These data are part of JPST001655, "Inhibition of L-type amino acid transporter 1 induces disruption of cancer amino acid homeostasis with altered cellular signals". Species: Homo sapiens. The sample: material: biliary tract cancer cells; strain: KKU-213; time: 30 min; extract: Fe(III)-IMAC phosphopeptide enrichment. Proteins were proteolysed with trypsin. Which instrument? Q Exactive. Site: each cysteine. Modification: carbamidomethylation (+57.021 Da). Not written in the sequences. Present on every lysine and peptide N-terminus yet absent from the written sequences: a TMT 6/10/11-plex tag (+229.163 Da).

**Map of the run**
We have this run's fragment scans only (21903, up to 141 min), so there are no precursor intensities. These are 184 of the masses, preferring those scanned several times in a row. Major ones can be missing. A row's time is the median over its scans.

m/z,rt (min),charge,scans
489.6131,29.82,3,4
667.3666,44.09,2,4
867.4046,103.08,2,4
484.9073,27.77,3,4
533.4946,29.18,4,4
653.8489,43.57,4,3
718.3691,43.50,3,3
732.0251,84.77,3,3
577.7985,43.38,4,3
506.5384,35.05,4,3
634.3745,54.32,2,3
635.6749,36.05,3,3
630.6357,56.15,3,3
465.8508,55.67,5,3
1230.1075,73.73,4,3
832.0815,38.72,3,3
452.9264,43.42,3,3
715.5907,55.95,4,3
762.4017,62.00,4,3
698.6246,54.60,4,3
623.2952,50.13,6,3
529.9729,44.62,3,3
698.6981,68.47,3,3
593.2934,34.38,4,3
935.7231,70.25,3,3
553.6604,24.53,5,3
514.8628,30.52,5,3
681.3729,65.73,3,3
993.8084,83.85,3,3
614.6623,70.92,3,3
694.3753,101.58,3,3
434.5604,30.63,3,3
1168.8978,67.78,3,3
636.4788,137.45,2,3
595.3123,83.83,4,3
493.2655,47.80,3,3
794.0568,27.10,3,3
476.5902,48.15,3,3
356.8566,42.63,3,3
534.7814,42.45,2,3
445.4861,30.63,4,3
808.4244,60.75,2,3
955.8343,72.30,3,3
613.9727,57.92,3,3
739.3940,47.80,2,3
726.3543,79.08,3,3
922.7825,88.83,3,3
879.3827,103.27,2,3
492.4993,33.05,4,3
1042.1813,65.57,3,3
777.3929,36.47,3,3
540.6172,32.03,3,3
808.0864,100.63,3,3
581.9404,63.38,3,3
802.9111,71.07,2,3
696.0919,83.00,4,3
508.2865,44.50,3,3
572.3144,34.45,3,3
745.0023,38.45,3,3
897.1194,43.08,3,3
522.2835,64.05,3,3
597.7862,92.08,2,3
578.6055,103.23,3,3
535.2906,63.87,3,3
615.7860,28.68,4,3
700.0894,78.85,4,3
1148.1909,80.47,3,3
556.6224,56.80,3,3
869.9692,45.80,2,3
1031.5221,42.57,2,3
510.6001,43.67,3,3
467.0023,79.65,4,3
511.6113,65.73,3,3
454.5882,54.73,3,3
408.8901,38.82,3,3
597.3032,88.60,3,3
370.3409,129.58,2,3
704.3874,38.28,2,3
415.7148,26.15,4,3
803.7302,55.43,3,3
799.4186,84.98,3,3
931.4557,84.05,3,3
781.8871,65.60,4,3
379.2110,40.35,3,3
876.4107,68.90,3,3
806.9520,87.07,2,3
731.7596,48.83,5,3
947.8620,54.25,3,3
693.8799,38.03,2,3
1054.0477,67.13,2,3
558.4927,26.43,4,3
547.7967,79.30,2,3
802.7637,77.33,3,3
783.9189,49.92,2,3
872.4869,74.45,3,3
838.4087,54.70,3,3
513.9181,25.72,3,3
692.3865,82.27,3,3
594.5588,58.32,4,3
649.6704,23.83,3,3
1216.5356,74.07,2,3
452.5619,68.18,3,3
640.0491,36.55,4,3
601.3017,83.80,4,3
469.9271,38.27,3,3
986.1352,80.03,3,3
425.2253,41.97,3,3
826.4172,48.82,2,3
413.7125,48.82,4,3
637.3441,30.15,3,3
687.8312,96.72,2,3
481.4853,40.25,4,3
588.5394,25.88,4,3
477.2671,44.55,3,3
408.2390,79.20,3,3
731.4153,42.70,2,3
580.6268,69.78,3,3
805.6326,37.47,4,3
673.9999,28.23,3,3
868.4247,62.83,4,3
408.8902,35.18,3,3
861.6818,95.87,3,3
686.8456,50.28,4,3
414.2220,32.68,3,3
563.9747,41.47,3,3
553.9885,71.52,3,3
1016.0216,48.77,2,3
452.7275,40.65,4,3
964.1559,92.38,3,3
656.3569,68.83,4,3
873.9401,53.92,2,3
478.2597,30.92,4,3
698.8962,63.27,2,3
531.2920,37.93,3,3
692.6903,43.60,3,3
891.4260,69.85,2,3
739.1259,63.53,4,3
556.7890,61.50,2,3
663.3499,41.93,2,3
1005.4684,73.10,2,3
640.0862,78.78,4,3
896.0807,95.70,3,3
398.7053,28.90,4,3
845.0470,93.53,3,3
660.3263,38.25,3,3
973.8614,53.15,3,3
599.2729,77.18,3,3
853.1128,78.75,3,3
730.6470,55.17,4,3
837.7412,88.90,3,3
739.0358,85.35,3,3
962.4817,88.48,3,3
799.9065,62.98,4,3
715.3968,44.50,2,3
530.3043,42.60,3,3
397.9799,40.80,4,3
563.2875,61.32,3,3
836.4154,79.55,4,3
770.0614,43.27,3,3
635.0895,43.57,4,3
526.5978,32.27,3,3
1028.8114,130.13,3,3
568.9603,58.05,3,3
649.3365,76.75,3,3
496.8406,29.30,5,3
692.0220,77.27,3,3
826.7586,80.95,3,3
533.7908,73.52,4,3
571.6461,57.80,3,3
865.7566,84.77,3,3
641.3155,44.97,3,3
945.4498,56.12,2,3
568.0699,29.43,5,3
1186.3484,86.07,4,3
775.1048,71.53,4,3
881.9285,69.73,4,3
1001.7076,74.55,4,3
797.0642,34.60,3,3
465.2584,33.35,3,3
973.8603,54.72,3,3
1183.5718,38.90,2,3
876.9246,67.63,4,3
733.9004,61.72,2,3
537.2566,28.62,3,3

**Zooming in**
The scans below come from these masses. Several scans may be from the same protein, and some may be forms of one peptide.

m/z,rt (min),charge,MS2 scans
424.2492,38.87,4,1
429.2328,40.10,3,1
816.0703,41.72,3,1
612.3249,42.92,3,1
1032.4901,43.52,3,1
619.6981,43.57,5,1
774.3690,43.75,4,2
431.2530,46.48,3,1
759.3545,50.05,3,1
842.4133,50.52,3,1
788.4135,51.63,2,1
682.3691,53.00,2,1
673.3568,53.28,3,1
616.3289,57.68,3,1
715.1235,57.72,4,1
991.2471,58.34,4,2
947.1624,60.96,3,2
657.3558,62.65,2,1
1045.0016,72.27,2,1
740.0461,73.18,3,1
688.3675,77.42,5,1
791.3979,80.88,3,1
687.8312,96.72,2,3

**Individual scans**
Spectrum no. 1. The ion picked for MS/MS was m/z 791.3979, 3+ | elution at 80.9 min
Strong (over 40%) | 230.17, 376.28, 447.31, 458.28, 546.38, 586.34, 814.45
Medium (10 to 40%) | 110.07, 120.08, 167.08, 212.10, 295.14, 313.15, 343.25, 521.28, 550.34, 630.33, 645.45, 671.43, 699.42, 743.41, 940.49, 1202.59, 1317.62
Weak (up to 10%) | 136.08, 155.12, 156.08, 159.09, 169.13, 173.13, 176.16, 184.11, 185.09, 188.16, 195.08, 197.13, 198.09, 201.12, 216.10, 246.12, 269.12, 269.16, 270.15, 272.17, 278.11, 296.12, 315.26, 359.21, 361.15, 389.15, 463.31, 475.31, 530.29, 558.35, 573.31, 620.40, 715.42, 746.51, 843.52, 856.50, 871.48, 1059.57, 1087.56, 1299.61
Candidate peptides:
#1 LDQLDGS[Phospho]FDDPNTVVAK, probability 99%
Source protein: Protein Hook homolog 1 (HOOK1, Q9UJC3)
Matched peaks:
- F immonium, 120.08
- int(TV-CO), 173.13
- int(PN-CO), 184.11
- int(NT-H2O), 198.09
- int(TV), 201.12
- int(PN), 212.10
- int(NT), 216.10
- whole tag, 230.17
- int(PNT-H2O), 295.14
- int(PNT), 313.15
- a1, 315.26
- b1, 343.25
- y1, 376.28
- y2, 447.31
- b2, 458.28
- y3, 546.38
- a3, 558.35
- b3, 586.34
- y4, 645.45
- a4, 671.43
- b4, 699.42
- b5, 814.45
- y6-NH3, 843.52
- b6, 871.48
- b7-H3PO4, 940.49
- b8-H3PO4, 1087.56
- b9-H3PO4, 1202.59
- b10-H3PO4, 1317.62

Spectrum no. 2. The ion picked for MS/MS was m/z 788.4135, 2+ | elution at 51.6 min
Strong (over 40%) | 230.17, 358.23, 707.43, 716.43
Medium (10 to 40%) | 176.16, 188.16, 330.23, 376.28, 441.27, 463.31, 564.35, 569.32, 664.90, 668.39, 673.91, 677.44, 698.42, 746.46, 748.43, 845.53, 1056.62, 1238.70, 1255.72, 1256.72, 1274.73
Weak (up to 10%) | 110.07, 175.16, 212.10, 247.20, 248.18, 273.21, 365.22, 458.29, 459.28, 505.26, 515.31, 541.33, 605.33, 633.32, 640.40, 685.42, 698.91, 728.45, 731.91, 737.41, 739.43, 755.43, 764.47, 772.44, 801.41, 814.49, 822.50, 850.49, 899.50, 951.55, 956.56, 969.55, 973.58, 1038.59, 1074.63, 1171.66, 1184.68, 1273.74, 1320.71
Candidate peptides:
#1 QM[Oxidation]QVS[Phospho]LTSK, probability 99%
Source protein: Proteinase-activated receptor 2 (F2RL1, P55085)
Matched peaks:
- whole tag, 230.17
- a1, 330.23
- b1, 358.23
- y1, 376.28
- b2-CH4SO, 441.27
- y2, 463.31
- b2, 505.26
- y3, 564.35
- b3-CH4SO, 569.32
- a3, 605.33
- b3, 633.32
- b4-CH4SO, 668.39
- y4, 677.44
- p-H3PO4++, 739.43
- y5-H3PO4, 746.46
- b5-H3PO4, 801.41
- y6-H3PO4, 845.53
- y7-H3PO4, 973.58

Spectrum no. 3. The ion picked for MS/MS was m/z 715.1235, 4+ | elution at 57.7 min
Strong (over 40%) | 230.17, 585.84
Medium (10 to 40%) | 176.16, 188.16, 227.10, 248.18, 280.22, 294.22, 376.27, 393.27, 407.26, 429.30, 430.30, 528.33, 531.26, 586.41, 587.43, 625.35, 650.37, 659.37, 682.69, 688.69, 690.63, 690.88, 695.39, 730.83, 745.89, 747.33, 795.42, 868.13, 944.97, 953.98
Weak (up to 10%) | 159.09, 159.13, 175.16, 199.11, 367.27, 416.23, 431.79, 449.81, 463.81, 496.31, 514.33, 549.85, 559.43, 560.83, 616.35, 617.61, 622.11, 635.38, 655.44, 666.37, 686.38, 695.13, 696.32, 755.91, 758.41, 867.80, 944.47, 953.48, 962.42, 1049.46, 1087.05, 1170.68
Candidate peptides:
#1 KPEIEDVGS[Phospho]DEEEEKK, probability 99%
Source protein: Heat shock protein HSP 90-alpha (HSP90AA1, P07900) (or a close relative)
Matched peaks:
- whole tag, 230.17
- b1++, 294.22
- y2++, 367.27
- y1, 376.27
- b3++, 407.26
- y3++, 431.79
- b4++, 463.81
- y4++, 496.31
- b5++, 528.33
- a1, 559.43
- y5++, 560.83
- b6++, 585.84
- b1, 587.43
- y6-H2O++, 616.35
- y6++, 625.35
- b7++, 635.38
- p-H3PO4++++, 690.63
- p-H3PO4++++ 13C, 690.88
- y9-H3PO4++, 745.89
- b10-H3PO4++, 755.91
- y10-H3PO4++, 795.42
- y15-H3PO4++, 1087.05
- b6, 1170.68

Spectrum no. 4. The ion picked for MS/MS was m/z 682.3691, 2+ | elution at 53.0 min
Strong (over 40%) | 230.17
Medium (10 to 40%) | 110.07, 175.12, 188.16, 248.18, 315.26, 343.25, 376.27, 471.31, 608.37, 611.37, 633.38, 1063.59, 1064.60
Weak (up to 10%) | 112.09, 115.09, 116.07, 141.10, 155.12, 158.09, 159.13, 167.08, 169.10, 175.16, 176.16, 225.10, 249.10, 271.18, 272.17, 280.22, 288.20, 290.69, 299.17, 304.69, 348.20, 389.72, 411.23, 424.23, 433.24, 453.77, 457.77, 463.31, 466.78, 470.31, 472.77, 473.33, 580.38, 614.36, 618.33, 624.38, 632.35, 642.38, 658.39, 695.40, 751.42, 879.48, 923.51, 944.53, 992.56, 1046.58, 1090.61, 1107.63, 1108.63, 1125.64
Candidate peptides:
#1 LQHSTS[Phospho]ILR, probability 80%
#2 LQHST[Phospho]SILR, probability 20%
Too few site-determining ions to place the modification firmly.
Source protein: IQ motif and SEC7 domain-containing protein 1 (IQSEC1, Q6DN90)
Matched peaks (top candidate):
- H immonium, 110.07
- R-NH3 immonium, 112.09
- y1-NH3, 158.09
- y1, 175.12
- whole tag, 230.17
- y2-NH3, 271.18
- y2, 288.20
- a1, 315.26
- b1, 343.25
- b4++, 348.20
- b5-H2O++, 389.72
- b6-H3PO4++, 433.24
- y4-H3PO4, 470.31
- b2, 471.31
- a3, 580.38
- b3, 608.37
- p-H3PO4++, 633.38
- y6-H3PO4, 658.39
- b4, 695.40
- y8-H3PO4, 923.51

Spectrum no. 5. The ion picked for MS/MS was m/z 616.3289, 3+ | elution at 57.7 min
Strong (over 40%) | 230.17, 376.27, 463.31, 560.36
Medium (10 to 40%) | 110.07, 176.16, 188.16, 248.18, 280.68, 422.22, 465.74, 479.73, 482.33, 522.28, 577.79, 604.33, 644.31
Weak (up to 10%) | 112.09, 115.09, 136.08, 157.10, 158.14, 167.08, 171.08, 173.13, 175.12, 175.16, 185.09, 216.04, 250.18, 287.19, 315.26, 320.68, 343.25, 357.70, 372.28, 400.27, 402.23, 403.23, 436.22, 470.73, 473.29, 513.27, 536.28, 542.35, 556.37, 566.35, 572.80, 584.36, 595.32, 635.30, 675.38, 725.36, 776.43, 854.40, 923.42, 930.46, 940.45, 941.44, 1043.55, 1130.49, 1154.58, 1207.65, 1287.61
Candidate peptides:
#1 IRY[Phospho]ESLTDPSK, probability 99%
Source protein: Heat shock protein HSP 90-alpha (HSP90AA1, P07900) (or a close relative)
Matched peaks:
- R-NH3 immonium, 112.09
- Y immonium, 136.08
- int(PS-CO), 157.10
- int(PS-H2O), 167.08
- int(PS), 185.09
- Y(ph) immonium, 216.04
- whole tag, 230.17
- b2++, 250.18
- y3++, 280.68
- a1, 315.26
- b1, 343.25
- y1, 376.27
- b4++, 436.22
- y2, 463.31
- b5-H2O++, 470.73
- b5++, 479.73
- b2-NH3, 482.33
- b6++, 536.28
- y3-H2O, 542.35
- y3, 560.36
- b7-H2O++, 577.79
- b8-H2O++, 635.30
- b8++, 644.31
- y4, 675.38
- b3-NH3, 725.36
- y5, 776.43
- b4-NH3, 854.40
- b5-H2O, 940.45
- b5-NH3, 941.44
- b7-H2O, 1154.58
- b8, 1287.61

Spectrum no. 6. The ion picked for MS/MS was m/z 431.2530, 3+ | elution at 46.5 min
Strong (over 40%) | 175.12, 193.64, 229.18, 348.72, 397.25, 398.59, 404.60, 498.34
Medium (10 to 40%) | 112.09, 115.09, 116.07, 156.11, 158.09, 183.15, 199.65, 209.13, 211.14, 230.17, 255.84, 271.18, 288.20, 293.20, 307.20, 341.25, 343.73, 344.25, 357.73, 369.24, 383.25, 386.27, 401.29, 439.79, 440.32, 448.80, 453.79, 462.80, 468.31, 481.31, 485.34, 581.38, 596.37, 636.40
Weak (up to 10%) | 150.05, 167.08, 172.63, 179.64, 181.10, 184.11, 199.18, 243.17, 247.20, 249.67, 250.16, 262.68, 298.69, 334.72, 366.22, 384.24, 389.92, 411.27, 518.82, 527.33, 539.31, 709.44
Candidate peptides:
#1 RVQT[Phospho]PLLR, probability 99%
Source protein: Septin-9 (SEPTIN9, Q9UHD8)
Matched peaks:
- R-NH3 immonium, 112.09
- y1-NH3, 158.09
- y1, 175.12
- int(PL-CO), 183.15
- b1++, 193.64
- int(PL), 211.14
- whole tag, 230.17
- b2++, 243.17
- y4++, 249.67
- y2-NH3, 271.18
- y2, 288.20
- b3-NH3++, 298.69
- b3++, 307.20
- b4-H3PO4++, 348.72
- b1, 386.27
- b5-H3PO4++, 397.25
- p-H3PO4+++, 398.59
- y3, 401.29
- b6-H3PO4++, 453.79
- b2-NH3, 468.31
- y4-NH3, 481.31
- b2, 485.34
- y4, 498.34
- y5-H3PO4, 581.38
- b3-NH3, 596.37
- y6-H3PO4, 709.44

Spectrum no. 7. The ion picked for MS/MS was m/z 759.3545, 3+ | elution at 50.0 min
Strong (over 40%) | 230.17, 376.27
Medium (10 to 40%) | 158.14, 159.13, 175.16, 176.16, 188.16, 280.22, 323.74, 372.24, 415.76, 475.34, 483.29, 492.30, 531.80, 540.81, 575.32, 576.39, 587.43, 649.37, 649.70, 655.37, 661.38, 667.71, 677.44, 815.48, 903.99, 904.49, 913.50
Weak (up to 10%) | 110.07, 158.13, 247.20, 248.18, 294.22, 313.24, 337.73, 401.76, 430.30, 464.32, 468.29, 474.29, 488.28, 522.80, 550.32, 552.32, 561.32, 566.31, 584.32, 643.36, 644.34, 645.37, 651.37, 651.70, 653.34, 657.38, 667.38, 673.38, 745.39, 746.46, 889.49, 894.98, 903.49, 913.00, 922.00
Candidate peptides:
#1 KSS[Phospho]SYSSS[Phospho]S[Phospho]TTVK, probability 70%
#2 KSS[Phospho]SYSS[Phospho]SS[Phospho]TTVK, probability 10%
#3 KSSS[Phospho]YSSS[Phospho]S[Phospho]TTVK, probability 5%
Too few site-determining ions to place the modification firmly.
Source protein: Proteinase-activated receptor 2 (F2RL1, P55085)
Matched peaks (top candidate):
- whole tag, 230.17
- b1++, 294.22
- b2++, 337.73
- b3-H3PO4++, 372.24
- y1, 376.27
- b4-H3PO4++, 415.76
- y2, 475.34
- b6-H3PO4++, 540.81
- y3, 576.39
- b7-H3PO4++, 584.32
- b1, 587.43
- y4, 677.44
- y5-H3PO4, 746.46

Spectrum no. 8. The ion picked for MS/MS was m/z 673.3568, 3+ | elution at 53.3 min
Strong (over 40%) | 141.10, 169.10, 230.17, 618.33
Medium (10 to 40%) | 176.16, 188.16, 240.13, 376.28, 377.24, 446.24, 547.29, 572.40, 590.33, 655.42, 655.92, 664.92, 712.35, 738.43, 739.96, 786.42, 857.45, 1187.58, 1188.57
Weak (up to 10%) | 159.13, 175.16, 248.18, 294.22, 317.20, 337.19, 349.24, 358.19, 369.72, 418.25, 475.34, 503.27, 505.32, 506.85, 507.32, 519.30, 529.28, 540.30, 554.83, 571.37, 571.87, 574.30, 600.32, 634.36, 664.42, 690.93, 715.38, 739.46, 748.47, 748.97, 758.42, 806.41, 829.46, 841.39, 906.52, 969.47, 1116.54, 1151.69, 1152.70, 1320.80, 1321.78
Candidate peptides: unknown

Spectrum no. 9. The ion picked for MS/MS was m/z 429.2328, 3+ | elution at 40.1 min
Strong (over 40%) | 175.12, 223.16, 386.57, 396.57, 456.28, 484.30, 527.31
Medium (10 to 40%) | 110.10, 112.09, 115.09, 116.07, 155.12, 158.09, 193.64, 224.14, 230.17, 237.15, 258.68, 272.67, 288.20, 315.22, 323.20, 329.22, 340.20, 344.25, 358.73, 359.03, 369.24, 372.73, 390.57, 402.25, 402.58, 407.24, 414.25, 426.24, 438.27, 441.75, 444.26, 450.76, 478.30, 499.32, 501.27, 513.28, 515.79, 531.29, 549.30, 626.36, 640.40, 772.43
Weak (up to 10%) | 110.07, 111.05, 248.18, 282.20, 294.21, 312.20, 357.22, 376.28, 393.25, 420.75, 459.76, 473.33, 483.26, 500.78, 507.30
Candidate peptides:
#1 RSALSS[Phospho]SLR, probability 50%
#2 RSALSSS[Phospho]LR, probability 45%
Too few site-determining ions to place the modification firmly.
Source protein: IQ motif and SEC7 domain-containing protein 1 (IQSEC1, Q6DN90)
Matched peaks (top candidate):
- R-NH3 immonium, 112.09
- y1-NH3, 158.09
- y1, 175.12
- b1++, 193.64
- whole tag, 230.17
- b2++, 237.15
- b3++, 272.67
- y2, 288.20
- b4++, 329.22
- y3-H2O, 357.22
- b5++, 372.73
- p-H3PO4+++, 396.57
- b6-H3PO4++, 407.24
- y4-H3PO4, 444.26
- b7-H3PO4++, 450.76
- b2-NH3, 456.28
- b8-H3PO4++, 507.30
- b3-NH3, 527.31
- y5-H3PO4, 531.29
- b4-NH3, 640.40

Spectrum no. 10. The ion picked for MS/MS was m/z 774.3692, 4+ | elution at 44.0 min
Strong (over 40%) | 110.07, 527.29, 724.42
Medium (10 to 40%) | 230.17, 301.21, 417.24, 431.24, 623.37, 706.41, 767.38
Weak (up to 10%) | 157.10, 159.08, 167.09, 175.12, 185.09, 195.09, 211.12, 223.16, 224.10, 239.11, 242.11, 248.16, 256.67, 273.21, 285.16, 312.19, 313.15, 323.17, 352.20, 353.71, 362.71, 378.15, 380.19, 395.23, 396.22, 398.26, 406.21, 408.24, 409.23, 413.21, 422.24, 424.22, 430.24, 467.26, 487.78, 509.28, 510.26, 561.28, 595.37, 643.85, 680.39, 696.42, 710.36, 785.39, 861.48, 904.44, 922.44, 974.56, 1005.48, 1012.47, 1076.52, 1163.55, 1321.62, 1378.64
Candidate peptides:
#1 APPQTHLPSGASSGTGSASATHGGGS[Phospho]PPGTR, probability 90%
#2 APPQTHLPSGASSGTGSASAT[Phospho]HGGGSPPGTR, probability 5%
Too few site-determining ions to place the modification firmly.
Source protein: Large proline-rich protein BAG6 (BAG6, P46379)
Matched peaks (top candidate):
- H immonium, 110.07
- int(PS-CO), 157.10
- int(AS), 159.08
- int(HG-CO), 167.09
- y1, 175.12
- int(PS), 185.09
- int(HG), 195.09
- int(TH-CO), 211.12
- int(PSG-H2O), 224.10
- whole tag, 230.17
- int(TH), 239.11
- int(PSG), 242.11
- a1, 273.21
- b1, 301.21
- int(PSGA), 313.15
- int(PPQ), 323.17
- int(THL), 352.20
- b2, 398.26
- y4-NH3, 413.21
- b6-H2O++, 422.24
- int(PPQT), 424.22
- y4, 430.24
- b6++, 431.24
- b7++, 487.78
- y5-H2O, 509.28
- y5-NH3, 510.26
- y5, 527.29
- int(PPQTH), 561.28
- a4, 595.37
- b4, 623.37
- b11++, 643.85
- a5, 696.42
- b5-H2O, 706.41
- y8-H3PO4, 710.36
- b5, 724.42
- y9-H3PO4, 767.38
- b6, 861.48
- y10-H3PO4, 904.44
- b7, 974.56
- y11-H3PO4, 1005.48
- y12-H3PO4, 1076.52
- y13-H3PO4, 1163.55
- y15-H3PO4, 1321.62
- y16-H3PO4, 1378.64

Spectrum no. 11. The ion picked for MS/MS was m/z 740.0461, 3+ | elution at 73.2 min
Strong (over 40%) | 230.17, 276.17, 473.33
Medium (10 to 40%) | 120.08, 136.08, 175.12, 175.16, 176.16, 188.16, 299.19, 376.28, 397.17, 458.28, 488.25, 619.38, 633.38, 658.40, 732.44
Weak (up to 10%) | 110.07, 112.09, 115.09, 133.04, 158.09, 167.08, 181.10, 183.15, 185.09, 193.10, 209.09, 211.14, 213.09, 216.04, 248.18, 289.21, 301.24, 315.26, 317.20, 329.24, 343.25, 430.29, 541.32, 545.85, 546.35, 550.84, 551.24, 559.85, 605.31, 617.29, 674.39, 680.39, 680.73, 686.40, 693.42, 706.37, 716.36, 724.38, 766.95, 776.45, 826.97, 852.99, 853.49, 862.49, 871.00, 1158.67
Candidate peptides:
#1 S[Phospho]PGPSS[Phospho]PKEPLLFSR with an M+1 precursor, probability 50%
#2 S[Phospho]PGPS[Phospho]SPKEPLLFSR with an M+1 precursor, probability 10%
Too few site-determining ions to place the modification firmly.
Source protein: LIM domain kinase 2 (LIMK2, P53671), if the peptide is right
Matched peaks (top candidate):
- R-NH3 immonium, 112.09
- F immonium, 120.08
- y1-NH3, 158.09
- y1, 175.12
- whole tag, 230.17
- b1, 397.17
- b3, 551.24
- y9++, 658.40
- y6, 732.44

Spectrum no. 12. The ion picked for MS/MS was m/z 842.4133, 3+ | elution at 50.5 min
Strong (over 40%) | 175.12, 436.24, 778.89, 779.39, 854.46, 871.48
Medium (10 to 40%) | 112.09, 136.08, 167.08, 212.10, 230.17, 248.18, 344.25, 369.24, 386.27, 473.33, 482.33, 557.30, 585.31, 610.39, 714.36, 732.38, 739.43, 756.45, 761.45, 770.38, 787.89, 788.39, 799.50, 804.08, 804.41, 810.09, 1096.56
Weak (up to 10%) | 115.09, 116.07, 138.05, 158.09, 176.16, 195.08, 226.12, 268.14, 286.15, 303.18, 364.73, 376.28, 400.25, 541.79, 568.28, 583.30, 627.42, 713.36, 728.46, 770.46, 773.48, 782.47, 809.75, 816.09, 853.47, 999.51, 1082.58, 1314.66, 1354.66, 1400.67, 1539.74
Candidate peptides:
#1 RLQEDPNYS[Phospho]PQRFPNAQR, probability 99%
Source protein: Large proline-rich protein BAG6 (BAG6, P46379)
Matched peaks:
- R-NH3 immonium, 112.09
- Y immonium, 136.08
- y1-NH3, 158.09
- y1, 175.12
- int(PN), 212.10
- int(PQ), 226.12
- whole tag, 230.17
- y2-NH3, 286.15
- y2, 303.18
- b1, 386.27
- b5++, 436.24
- b2-NH3, 482.33
- b7++, 541.79
- y9++, 557.30
- y5-NH3, 568.28
- y5, 585.31
- b3-NH3, 610.39
- b3, 627.42
- a4, 728.46
- y6, 732.38
- b4-NH3, 739.43
- b4, 756.45
- y13-H3PO4++, 778.89
- y13-H3PO4++ 13C, 779.39
- p-H3PO4+++, 809.75
- p-H3PO4+++ 13C, 810.09
- b5-H2O, 853.47
- b5-NH3, 854.46
- b5, 871.48
- y8-NH3, 999.51
- b7, 1082.58
- y9-NH3, 1096.56
- b9-H3PO4, 1314.66

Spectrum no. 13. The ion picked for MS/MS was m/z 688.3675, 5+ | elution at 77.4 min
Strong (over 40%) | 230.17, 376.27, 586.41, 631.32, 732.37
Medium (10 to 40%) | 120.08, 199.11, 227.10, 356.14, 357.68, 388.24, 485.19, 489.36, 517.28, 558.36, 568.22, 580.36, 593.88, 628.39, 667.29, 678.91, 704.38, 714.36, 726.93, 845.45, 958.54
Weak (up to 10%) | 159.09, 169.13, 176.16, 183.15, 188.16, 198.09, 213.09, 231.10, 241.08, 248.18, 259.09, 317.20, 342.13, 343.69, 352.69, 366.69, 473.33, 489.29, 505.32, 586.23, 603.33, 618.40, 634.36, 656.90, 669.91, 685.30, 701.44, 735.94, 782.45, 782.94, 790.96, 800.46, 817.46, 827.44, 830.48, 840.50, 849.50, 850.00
Candidate peptides:
#1 SAENTILPEEETVVQNTS[Phospho]AGKDPLK, probability 90%
#2 SAENTILPEEETVVQNT[Phospho]SAGKDPLK, probability 5%
Too few site-determining ions to place the modification firmly.
Source protein: Kinesin-like protein KIF14 (KIF14, Q15058)
Matched peaks (top candidate):
- int(PE-CO), 199.11
- int(DP), 213.09
- int(PE), 227.10
- whole tag, 230.17
- int(ET), 231.10
- int(EE-H2O), 241.08
- int(EE), 259.09
- b1, 317.20
- int(PEE), 356.14
- y1, 376.27
- b2, 388.24
- int(PEEE), 485.19
- a3, 489.29
- y2, 489.36
- b3, 517.28
- y6++, 558.36
- int(PEEET), 586.23
- y3, 586.41
- y7++, 593.88
- a4, 603.33
- y8-H3PO4++, 628.39
- b4, 631.32
- y9-H3PO4++, 678.91
- int(PEEETV), 685.30
- y4, 701.44
- a5, 704.38
- b5-H2O, 714.36
- b5, 732.37
- y10-H3PO4++, 735.94
- a6, 817.46
- b6-H2O, 827.44
- b6, 845.45
- y12-H3PO4++, 849.50
- y12-H3PO4++ 13C, 850.00
- b7, 958.54

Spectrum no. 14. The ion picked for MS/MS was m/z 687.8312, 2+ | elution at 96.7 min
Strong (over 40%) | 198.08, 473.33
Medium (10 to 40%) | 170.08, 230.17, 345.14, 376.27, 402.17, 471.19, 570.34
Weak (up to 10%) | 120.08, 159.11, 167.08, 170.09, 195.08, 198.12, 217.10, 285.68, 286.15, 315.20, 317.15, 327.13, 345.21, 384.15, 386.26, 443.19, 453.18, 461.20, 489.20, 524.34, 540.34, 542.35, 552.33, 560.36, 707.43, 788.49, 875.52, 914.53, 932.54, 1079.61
Candidate peptides:
#1 S[Phospho]PGPSS[Phospho]PK, probability 45%
#2 S[Phospho]PGPS[Phospho]SPK, probability 40%
#3 SPGPS[Phospho]S[Phospho]PK, probability 5%
Too few site-determining ions to place the modification firmly.
Source protein: LIM domain kinase 2 (LIMK2, P53671)
Matched peaks (top candidate):
- whole tag, 230.17
- y1, 376.27
- y2, 473.33
- y3-H3PO4, 542.35

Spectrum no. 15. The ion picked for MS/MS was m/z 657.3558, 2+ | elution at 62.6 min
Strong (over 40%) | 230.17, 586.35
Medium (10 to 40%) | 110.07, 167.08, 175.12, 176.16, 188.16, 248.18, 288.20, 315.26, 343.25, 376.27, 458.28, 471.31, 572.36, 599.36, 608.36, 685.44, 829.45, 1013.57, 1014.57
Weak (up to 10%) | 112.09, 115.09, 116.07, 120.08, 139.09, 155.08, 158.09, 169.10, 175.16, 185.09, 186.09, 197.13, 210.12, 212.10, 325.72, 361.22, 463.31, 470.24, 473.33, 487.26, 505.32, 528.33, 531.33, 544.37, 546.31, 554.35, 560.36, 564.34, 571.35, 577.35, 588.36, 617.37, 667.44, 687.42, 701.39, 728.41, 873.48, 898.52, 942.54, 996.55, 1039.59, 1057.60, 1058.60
Candidate peptides:
#1 IQTLTS[Phospho]SVR, probability 75%
#2 IQTLT[Phospho]SSVR, probability 20%
Too few site-determining ions to place the modification firmly.
Source protein: NADPH--cytochrome P450 reductase (POR, P16435)
Matched peaks (top candidate):
- R-NH3 immonium, 112.09
- y1-NH3, 158.09
- y1, 175.12
- whole tag, 230.17
- a1, 315.26
- b1, 343.25
- y3, 361.22
- b2, 471.31
- a3, 544.37
- b3-H2O, 554.35
- b3, 572.36
- p-H3PO4++, 608.36
- b4-H2O, 667.44
- b4, 685.44
- y8-H3PO4, 873.48
- b7-H3PO4, 942.54

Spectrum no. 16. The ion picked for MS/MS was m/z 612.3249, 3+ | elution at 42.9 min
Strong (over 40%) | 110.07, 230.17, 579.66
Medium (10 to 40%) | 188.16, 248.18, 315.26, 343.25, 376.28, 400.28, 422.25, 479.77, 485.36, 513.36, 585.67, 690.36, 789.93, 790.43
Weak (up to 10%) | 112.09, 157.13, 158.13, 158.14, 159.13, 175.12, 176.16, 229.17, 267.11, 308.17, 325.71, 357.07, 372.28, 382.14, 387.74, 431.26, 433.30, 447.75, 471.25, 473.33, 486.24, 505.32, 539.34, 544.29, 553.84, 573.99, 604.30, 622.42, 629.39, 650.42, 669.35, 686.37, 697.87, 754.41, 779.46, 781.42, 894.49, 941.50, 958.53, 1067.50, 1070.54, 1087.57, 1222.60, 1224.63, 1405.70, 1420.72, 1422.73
Candidate peptides:
#1 LGIHEDS[Phospho]QNRK, probability 99%
Source protein: Heat shock protein HSP 90-alpha (HSP90AA1, P07900)
Matched peaks:
- H immonium, 110.07
- R-NH3 immonium, 112.09
- whole tag, 230.17
- int(HE), 267.11
- int(GIH), 308.17
- a1, 315.26
- b4++, 325.71
- b1, 343.25
- a2, 372.28
- y1, 376.28
- int(HED), 382.14
- y4++, 387.74
- b2, 400.28
- y5-H3PO4++, 422.25
- b6++, 447.75
- y6-H3PO4++, 479.77
- a3, 485.36
- b3, 513.36
- y7-H3PO4++, 544.29
- p-H3PO4+++, 579.66
- a4, 622.42
- y3-NH3, 629.39
- b4, 650.42
- y9-H3PO4++, 669.35
- y10-H3PO4++, 697.87
- b5, 779.46
- b6, 894.49
- y6-H3PO4, 958.53
- y7-H3PO4, 1087.57
- y8-H3PO4, 1224.63

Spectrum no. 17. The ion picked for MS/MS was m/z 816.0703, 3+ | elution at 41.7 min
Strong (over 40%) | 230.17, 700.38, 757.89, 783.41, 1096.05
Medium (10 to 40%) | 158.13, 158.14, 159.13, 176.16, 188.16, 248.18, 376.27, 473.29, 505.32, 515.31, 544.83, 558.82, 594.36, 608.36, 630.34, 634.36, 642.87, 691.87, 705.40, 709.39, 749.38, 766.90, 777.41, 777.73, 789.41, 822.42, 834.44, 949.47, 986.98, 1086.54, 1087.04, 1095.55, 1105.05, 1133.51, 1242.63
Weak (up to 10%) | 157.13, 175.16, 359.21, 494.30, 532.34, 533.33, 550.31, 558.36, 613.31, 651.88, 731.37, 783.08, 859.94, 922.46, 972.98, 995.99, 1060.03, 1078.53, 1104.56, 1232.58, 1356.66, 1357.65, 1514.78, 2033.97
Candidate peptides:
#1 ERDKEVS[Phospho]DDEAEEK, probability 99%
Source protein: Heat shock protein HSP 90-alpha (HSP90AA1, P07900)
Matched peaks:
- whole tag, 230.17
- b1, 359.21
- y1, 376.27
- int(DK), 473.29
- b4++, 494.30
- y2, 505.32
- b2, 515.31
- b5-NH3++, 550.31
- b5++, 558.82
- b6++, 608.36
- b3-NH3, 613.31
- b3, 630.34
- y3, 634.36
- b7-H3PO4++, 642.87
- b8-H3PO4++, 700.38
- y4, 705.40
- b9-H3PO4++, 757.89
- p-H3PO4+++, 783.41
- b10-H3PO4++, 822.42
- y5, 834.44
- y11-H3PO4++, 859.94
- b12-H3PO4++, 922.46
- y6, 949.47
- b13-H3PO4++, 986.98
- y8-H3PO4, 1133.51
- y9-H3PO4, 1232.58
- b9-H3PO4, 1514.78

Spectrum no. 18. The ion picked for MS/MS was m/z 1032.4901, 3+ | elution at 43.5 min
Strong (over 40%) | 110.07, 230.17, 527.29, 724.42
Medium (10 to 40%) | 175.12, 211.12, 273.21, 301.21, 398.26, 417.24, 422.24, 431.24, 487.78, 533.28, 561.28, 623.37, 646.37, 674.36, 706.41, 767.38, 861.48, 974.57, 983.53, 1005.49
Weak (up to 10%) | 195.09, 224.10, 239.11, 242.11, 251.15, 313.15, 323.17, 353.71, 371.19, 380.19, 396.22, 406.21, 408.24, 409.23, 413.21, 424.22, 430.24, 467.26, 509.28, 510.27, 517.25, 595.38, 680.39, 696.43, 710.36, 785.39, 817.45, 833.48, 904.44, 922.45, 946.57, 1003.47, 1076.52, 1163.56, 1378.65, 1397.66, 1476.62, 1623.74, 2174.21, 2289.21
Candidate peptides:
#1 APPQTHLPSGASSGTGSASATHGGGS[Phospho]PPGTR with an M+1 precursor, probability 95%
Source protein: Large proline-rich protein BAG6 (BAG6, P46379)
Matched peaks:
- H immonium, 110.07
- y1, 175.12
- int(HG), 195.09
- int(TH-CO), 211.12
- int(PSG-H2O), 224.10
- whole tag, 230.17
- int(TH), 239.11
- int(PSG), 242.11
- int(HL), 251.15
- a1, 273.21
- b1, 301.21
- int(PSGA), 313.15
- int(PPQ), 323.17
- b2, 398.26
- y4-NH3, 413.21
- b6-H2O++, 422.24
- int(PPQT), 424.22
- y4, 430.24
- b6++, 431.24
- b7++, 487.78
- y5-H2O, 509.28
- y5-NH3, 510.27
- y5, 527.29
- int(PPQTH), 561.28
- a4, 595.38
- b4, 623.37
- int(PPQTHL), 674.36
- a5, 696.43
- b5-H2O, 706.41
- y8-H3PO4, 710.36
- b5, 724.42
- y9-H3PO4, 767.38
- a6, 833.48
- b6, 861.48
- y10-H3PO4, 904.44
- a7, 946.57
- b7, 974.57
- y11-H3PO4, 1005.49
- y12-H3PO4, 1076.52
- y13-H3PO4, 1163.56
- y16-H3PO4, 1378.65
- y16, 1476.62
- y19-H3PO4, 1623.74

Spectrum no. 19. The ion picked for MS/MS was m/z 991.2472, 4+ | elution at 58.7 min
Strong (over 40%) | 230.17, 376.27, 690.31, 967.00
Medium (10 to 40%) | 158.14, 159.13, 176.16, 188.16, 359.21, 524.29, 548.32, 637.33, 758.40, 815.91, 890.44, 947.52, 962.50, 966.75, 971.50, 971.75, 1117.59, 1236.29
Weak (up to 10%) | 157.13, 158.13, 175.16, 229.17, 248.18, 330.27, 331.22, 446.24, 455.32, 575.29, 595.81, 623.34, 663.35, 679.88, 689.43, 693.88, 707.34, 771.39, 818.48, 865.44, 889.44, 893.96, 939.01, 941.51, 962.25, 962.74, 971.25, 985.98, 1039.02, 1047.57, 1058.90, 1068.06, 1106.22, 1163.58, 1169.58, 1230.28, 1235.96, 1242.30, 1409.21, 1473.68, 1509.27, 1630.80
Candidate peptides:
#1 ESEDKPEIEDVGS[Phospho]DEEEEKKDGDK, probability 99%
Source protein: Heat shock protein HSP 90-alpha (HSP90AA1, P07900)
Matched peaks:
- whole tag, 230.17
- a1, 331.22
- b1, 359.21
- y1, 376.27
- b2, 446.24
- int(KP), 455.32
- b5++, 524.29
- y3, 548.32
- b3, 575.29
- b7++, 637.33
- y4, 663.35
- y6++, 689.43
- b4, 690.31
- b8++, 693.88
- b9++, 758.40
- b10++, 815.91
- y8++, 818.48
- b11++, 865.44
- b12++, 893.96
- y10++, 947.52
- p-H3PO4++++, 966.75
- p-H3PO4++++ 13C, 967.00
- b14-H3PO4++, 985.98
- b5, 1047.57
- y13-H3PO4++, 1068.06
- y14-H3PO4++, 1117.59
- y19-H3PO4++, 1409.21
- b10, 1630.80

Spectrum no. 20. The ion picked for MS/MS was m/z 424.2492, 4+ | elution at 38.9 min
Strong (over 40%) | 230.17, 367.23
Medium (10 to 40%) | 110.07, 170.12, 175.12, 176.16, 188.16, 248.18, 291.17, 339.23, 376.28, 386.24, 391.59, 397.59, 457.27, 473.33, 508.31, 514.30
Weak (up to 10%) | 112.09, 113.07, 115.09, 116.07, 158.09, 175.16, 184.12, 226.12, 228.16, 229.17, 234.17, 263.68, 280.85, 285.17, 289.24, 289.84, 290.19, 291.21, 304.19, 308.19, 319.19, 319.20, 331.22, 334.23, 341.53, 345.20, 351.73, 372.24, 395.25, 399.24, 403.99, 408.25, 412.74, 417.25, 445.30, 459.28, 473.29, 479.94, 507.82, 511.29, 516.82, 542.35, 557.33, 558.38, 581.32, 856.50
Candidate peptides:
#1 HVDSLSQRS[Dehydrated]PK, probability 65%
#2 HVDSLS[Dehydrated]QRSPK, probability 20%
Too few site-determining ions to place the modification firmly.
Source protein: Septin-9 (SEPTIN9, Q9UHD8)
Matched peaks (top candidate):
- H immonium, 110.07
- R-NH3 immonium, 112.09
- b1++, 184.12
- whole tag, 230.17
- b3++, 291.17
- a1, 339.23
- b1, 367.23
- y1, 376.28
- y6++, 457.27
- y2, 473.33
- y3, 542.35
- y8++, 557.33
- b3, 581.32

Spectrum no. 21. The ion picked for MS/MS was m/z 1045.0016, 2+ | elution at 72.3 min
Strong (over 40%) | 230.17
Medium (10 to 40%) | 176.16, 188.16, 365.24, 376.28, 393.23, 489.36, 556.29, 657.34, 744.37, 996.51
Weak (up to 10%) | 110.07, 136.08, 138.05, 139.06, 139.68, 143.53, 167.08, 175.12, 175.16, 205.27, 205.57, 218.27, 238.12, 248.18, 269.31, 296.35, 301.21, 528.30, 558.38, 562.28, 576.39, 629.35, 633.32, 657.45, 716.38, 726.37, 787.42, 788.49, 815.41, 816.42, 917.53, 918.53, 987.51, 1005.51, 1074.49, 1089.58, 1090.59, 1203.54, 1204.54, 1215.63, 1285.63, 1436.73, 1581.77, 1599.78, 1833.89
Candidate peptides:
#1 YYTSASGDEMVS[Phospho]LK, probability 99%
Source protein: Heat shock protein HSP 90-alpha (HSP90AA1, P07900)
Matched peaks:
- Y immonium, 136.08
- whole tag, 230.17
- a1, 365.24
- y1, 376.28
- b1, 393.23
- y2, 489.36
- a2, 528.30
- b2, 556.29
- y3-H3PO4, 558.38
- a3, 629.35
- b3, 657.34
- y4-H3PO4, 657.45
- a4, 716.38
- b4-H2O, 726.37
- b4, 744.37
- a5, 787.42
- y5-H3PO4, 788.49
- b5, 815.41
- b5 13C, 816.42
- y6-H3PO4, 917.53
- b8, 1074.49
- y8-H3PO4, 1089.58
- y8-H3PO4 13C, 1090.59
- b9, 1203.54
- b9 13C, 1204.54

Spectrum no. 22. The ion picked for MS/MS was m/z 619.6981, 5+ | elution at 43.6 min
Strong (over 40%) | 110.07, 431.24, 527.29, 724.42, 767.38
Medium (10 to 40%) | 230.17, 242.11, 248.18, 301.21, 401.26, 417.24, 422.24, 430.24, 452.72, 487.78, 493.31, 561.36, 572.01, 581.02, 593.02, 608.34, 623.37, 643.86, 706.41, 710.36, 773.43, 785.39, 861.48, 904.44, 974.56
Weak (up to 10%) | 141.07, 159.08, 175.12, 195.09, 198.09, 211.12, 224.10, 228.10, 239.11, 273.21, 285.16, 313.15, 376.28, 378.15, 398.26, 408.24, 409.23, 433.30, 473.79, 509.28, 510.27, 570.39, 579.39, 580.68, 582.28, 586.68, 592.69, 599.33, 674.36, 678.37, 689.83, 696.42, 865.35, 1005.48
The same neutral mass as scan 10, at another charge and at about the same time. Recurring here: that scan's b6, b6++, b7, b7++, b11++, y1, y4 and y5.
Candidate peptides:
#1 APPQTHLPSGASSGTGSASATHGGGS[Phospho]PPGTR, probability 99%
Source protein: Large proline-rich protein BAG6 (BAG6, P46379)
Matched peaks:
- H immonium, 110.07
- int(AS-H2O), 141.07
- int(AS), 159.08
- y1, 175.12
- int(HG), 195.09
- int(TH-CO), 211.12
- int(PSG-H2O), 224.10
- whole tag, 230.17
- int(TH), 239.11
- int(PSG), 242.11
- a1, 273.21
- b1, 301.21
- int(PSGA), 313.15
- b2, 398.26
- b6-H2O++, 422.24
- y4, 430.24
- b6++, 431.24
- y10-H3PO4++, 452.72
- b7++, 487.78
- y5-H2O, 509.28
- y5-NH3, 510.27
- y5, 527.29
- y13-H3PO4++, 582.28
- b10-H2O++, 599.33
- b10++, 608.34
- b4, 623.37
- b11++, 643.86
- int(PPQTHL), 674.36
- b12-H2O++, 678.37
- y16-H3PO4++, 689.83
- a5, 696.42
- b5-H2O, 706.41
- y8-H3PO4, 710.36
- b5, 724.42
- y9-H3PO4, 767.38
- b6, 861.48
- y9, 865.35
- y10-H3PO4, 904.44
- b7, 974.56
- y11-H3PO4, 1005.48

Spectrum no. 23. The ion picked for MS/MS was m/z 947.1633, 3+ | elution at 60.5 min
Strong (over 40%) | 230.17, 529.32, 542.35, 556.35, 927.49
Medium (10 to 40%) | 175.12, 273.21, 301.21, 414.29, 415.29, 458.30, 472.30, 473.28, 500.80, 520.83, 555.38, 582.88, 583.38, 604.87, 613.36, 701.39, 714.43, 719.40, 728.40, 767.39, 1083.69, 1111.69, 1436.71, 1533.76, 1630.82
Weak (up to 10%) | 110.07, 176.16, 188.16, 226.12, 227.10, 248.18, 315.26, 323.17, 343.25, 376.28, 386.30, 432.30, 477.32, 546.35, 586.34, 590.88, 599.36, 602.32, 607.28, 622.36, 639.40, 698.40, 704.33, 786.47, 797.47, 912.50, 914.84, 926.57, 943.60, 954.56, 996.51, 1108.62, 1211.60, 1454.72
Candidate peptides: no peptide assigned

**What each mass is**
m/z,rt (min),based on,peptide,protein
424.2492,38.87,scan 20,HVDSLSQRS[Dehydrated]PK (site uncertain),SEPTIN9
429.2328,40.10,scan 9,RSALSS[Phospho]SLR (site uncertain),IQSEC1
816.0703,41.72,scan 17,ERDKEVS[Phospho]DDEAEEK,HSP90AA1
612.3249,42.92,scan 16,LGIHEDS[Phospho]QNRK,HSP90AA1
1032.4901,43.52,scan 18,APPQTHLPSGASSGTGSASATHGGGS[Phospho]PPGTR with an M+1 precursor,BAG6
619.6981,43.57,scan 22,APPQTHLPSGASSGTGSASATHGGGS[Phospho]PPGTR,BAG6
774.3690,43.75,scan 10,APPQTHLPSGASSGTGSASATHGGGS[Phospho]PPGTR (site uncertain),BAG6
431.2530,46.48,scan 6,RVQT[Phospho]PLLR,SEPTIN9
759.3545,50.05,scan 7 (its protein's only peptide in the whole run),KSS[Phospho]SYSSS[Phospho]S[Phospho]TTVK (site uncertain),F2RL1 (rests on one peptide)
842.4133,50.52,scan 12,RLQEDPNYS[Phospho]PQRFPNAQR,BAG6
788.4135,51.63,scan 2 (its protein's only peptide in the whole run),QM[Oxidation]QVS[Phospho]LTSK,F2RL1 (rests on one peptide)
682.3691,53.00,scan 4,LQHSTS[Phospho]ILR (site uncertain),IQSEC1
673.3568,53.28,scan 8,no label,-
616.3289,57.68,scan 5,IRY[Phospho]ESLTDPSK,HSP90AA1 (or a close relative)
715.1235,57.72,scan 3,KPEIEDVGS[Phospho]DEEEEKK,HSP90AA1 (or a close relative)
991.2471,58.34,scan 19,ESEDKPEIEDVGS[Phospho]DEEEEKKDGDK,HSP90AA1
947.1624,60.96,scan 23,no label,-
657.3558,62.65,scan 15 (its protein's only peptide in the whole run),IQTLTS[Phospho]SVR (site uncertain),POR (rests on one peptide)
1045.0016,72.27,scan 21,YYTSASGDEMVS[Phospho]LK,HSP90AA1
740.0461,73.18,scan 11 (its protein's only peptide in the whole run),S[Phospho]PGPSS[Phospho]PKEPLLFSR with an M+1 precursor (only a guess),"LIMK2, if the peptide is right (rests on one peptide)"
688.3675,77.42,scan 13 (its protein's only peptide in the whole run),SAENTILPEEETVVQNTS[Phospho]AGKDPLK (site uncertain),KIF14 (rests on one peptide)
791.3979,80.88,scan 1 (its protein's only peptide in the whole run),LDQLDGS[Phospho]FDDPNTVVAK,HOOK1 (rests on one peptide)
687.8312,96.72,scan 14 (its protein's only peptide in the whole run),S[Phospho]PGPSS[Phospho]PK (site uncertain),LIMK2 (rests on one peptide)

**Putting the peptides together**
- Scans 2 and 7: 2 peptides of Proteinase-activated receptor 2 (F2RL1, P55085). These scans cover residues 369-377 and 382-394 of its 397 residues.
- Scans 3, 5, 16, 17, 19 and 21: 6 peptides of Heat shock protein HSP 90-alpha (HSP90AA1, P07900). These scans cover residues 59-69, 225-238, 251-274, 447-457 and 465-478 of its 732 residues. 2 of the peptides could also come from a close relative.
- Scans 4 and 9: 2 peptides of IQ motif and SEC7 domain-containing protein 1 (IQSEC1, Q6DN90). These scans cover residues 84-92 and 919-927 of its 963 residues.
- Scans 6 and 20: 2 peptides of Septin-9 (SEPTIN9, Q9UHD8). These scans cover residues 46-53 and 77-87 of its 586 residues.
- Scans 10, 12, 18 and 22: 2 peptides of Large proline-rich protein BAG6 (BAG6, P46379). These scans cover residues 88-118 and 1109-1126 of its 1132 residues.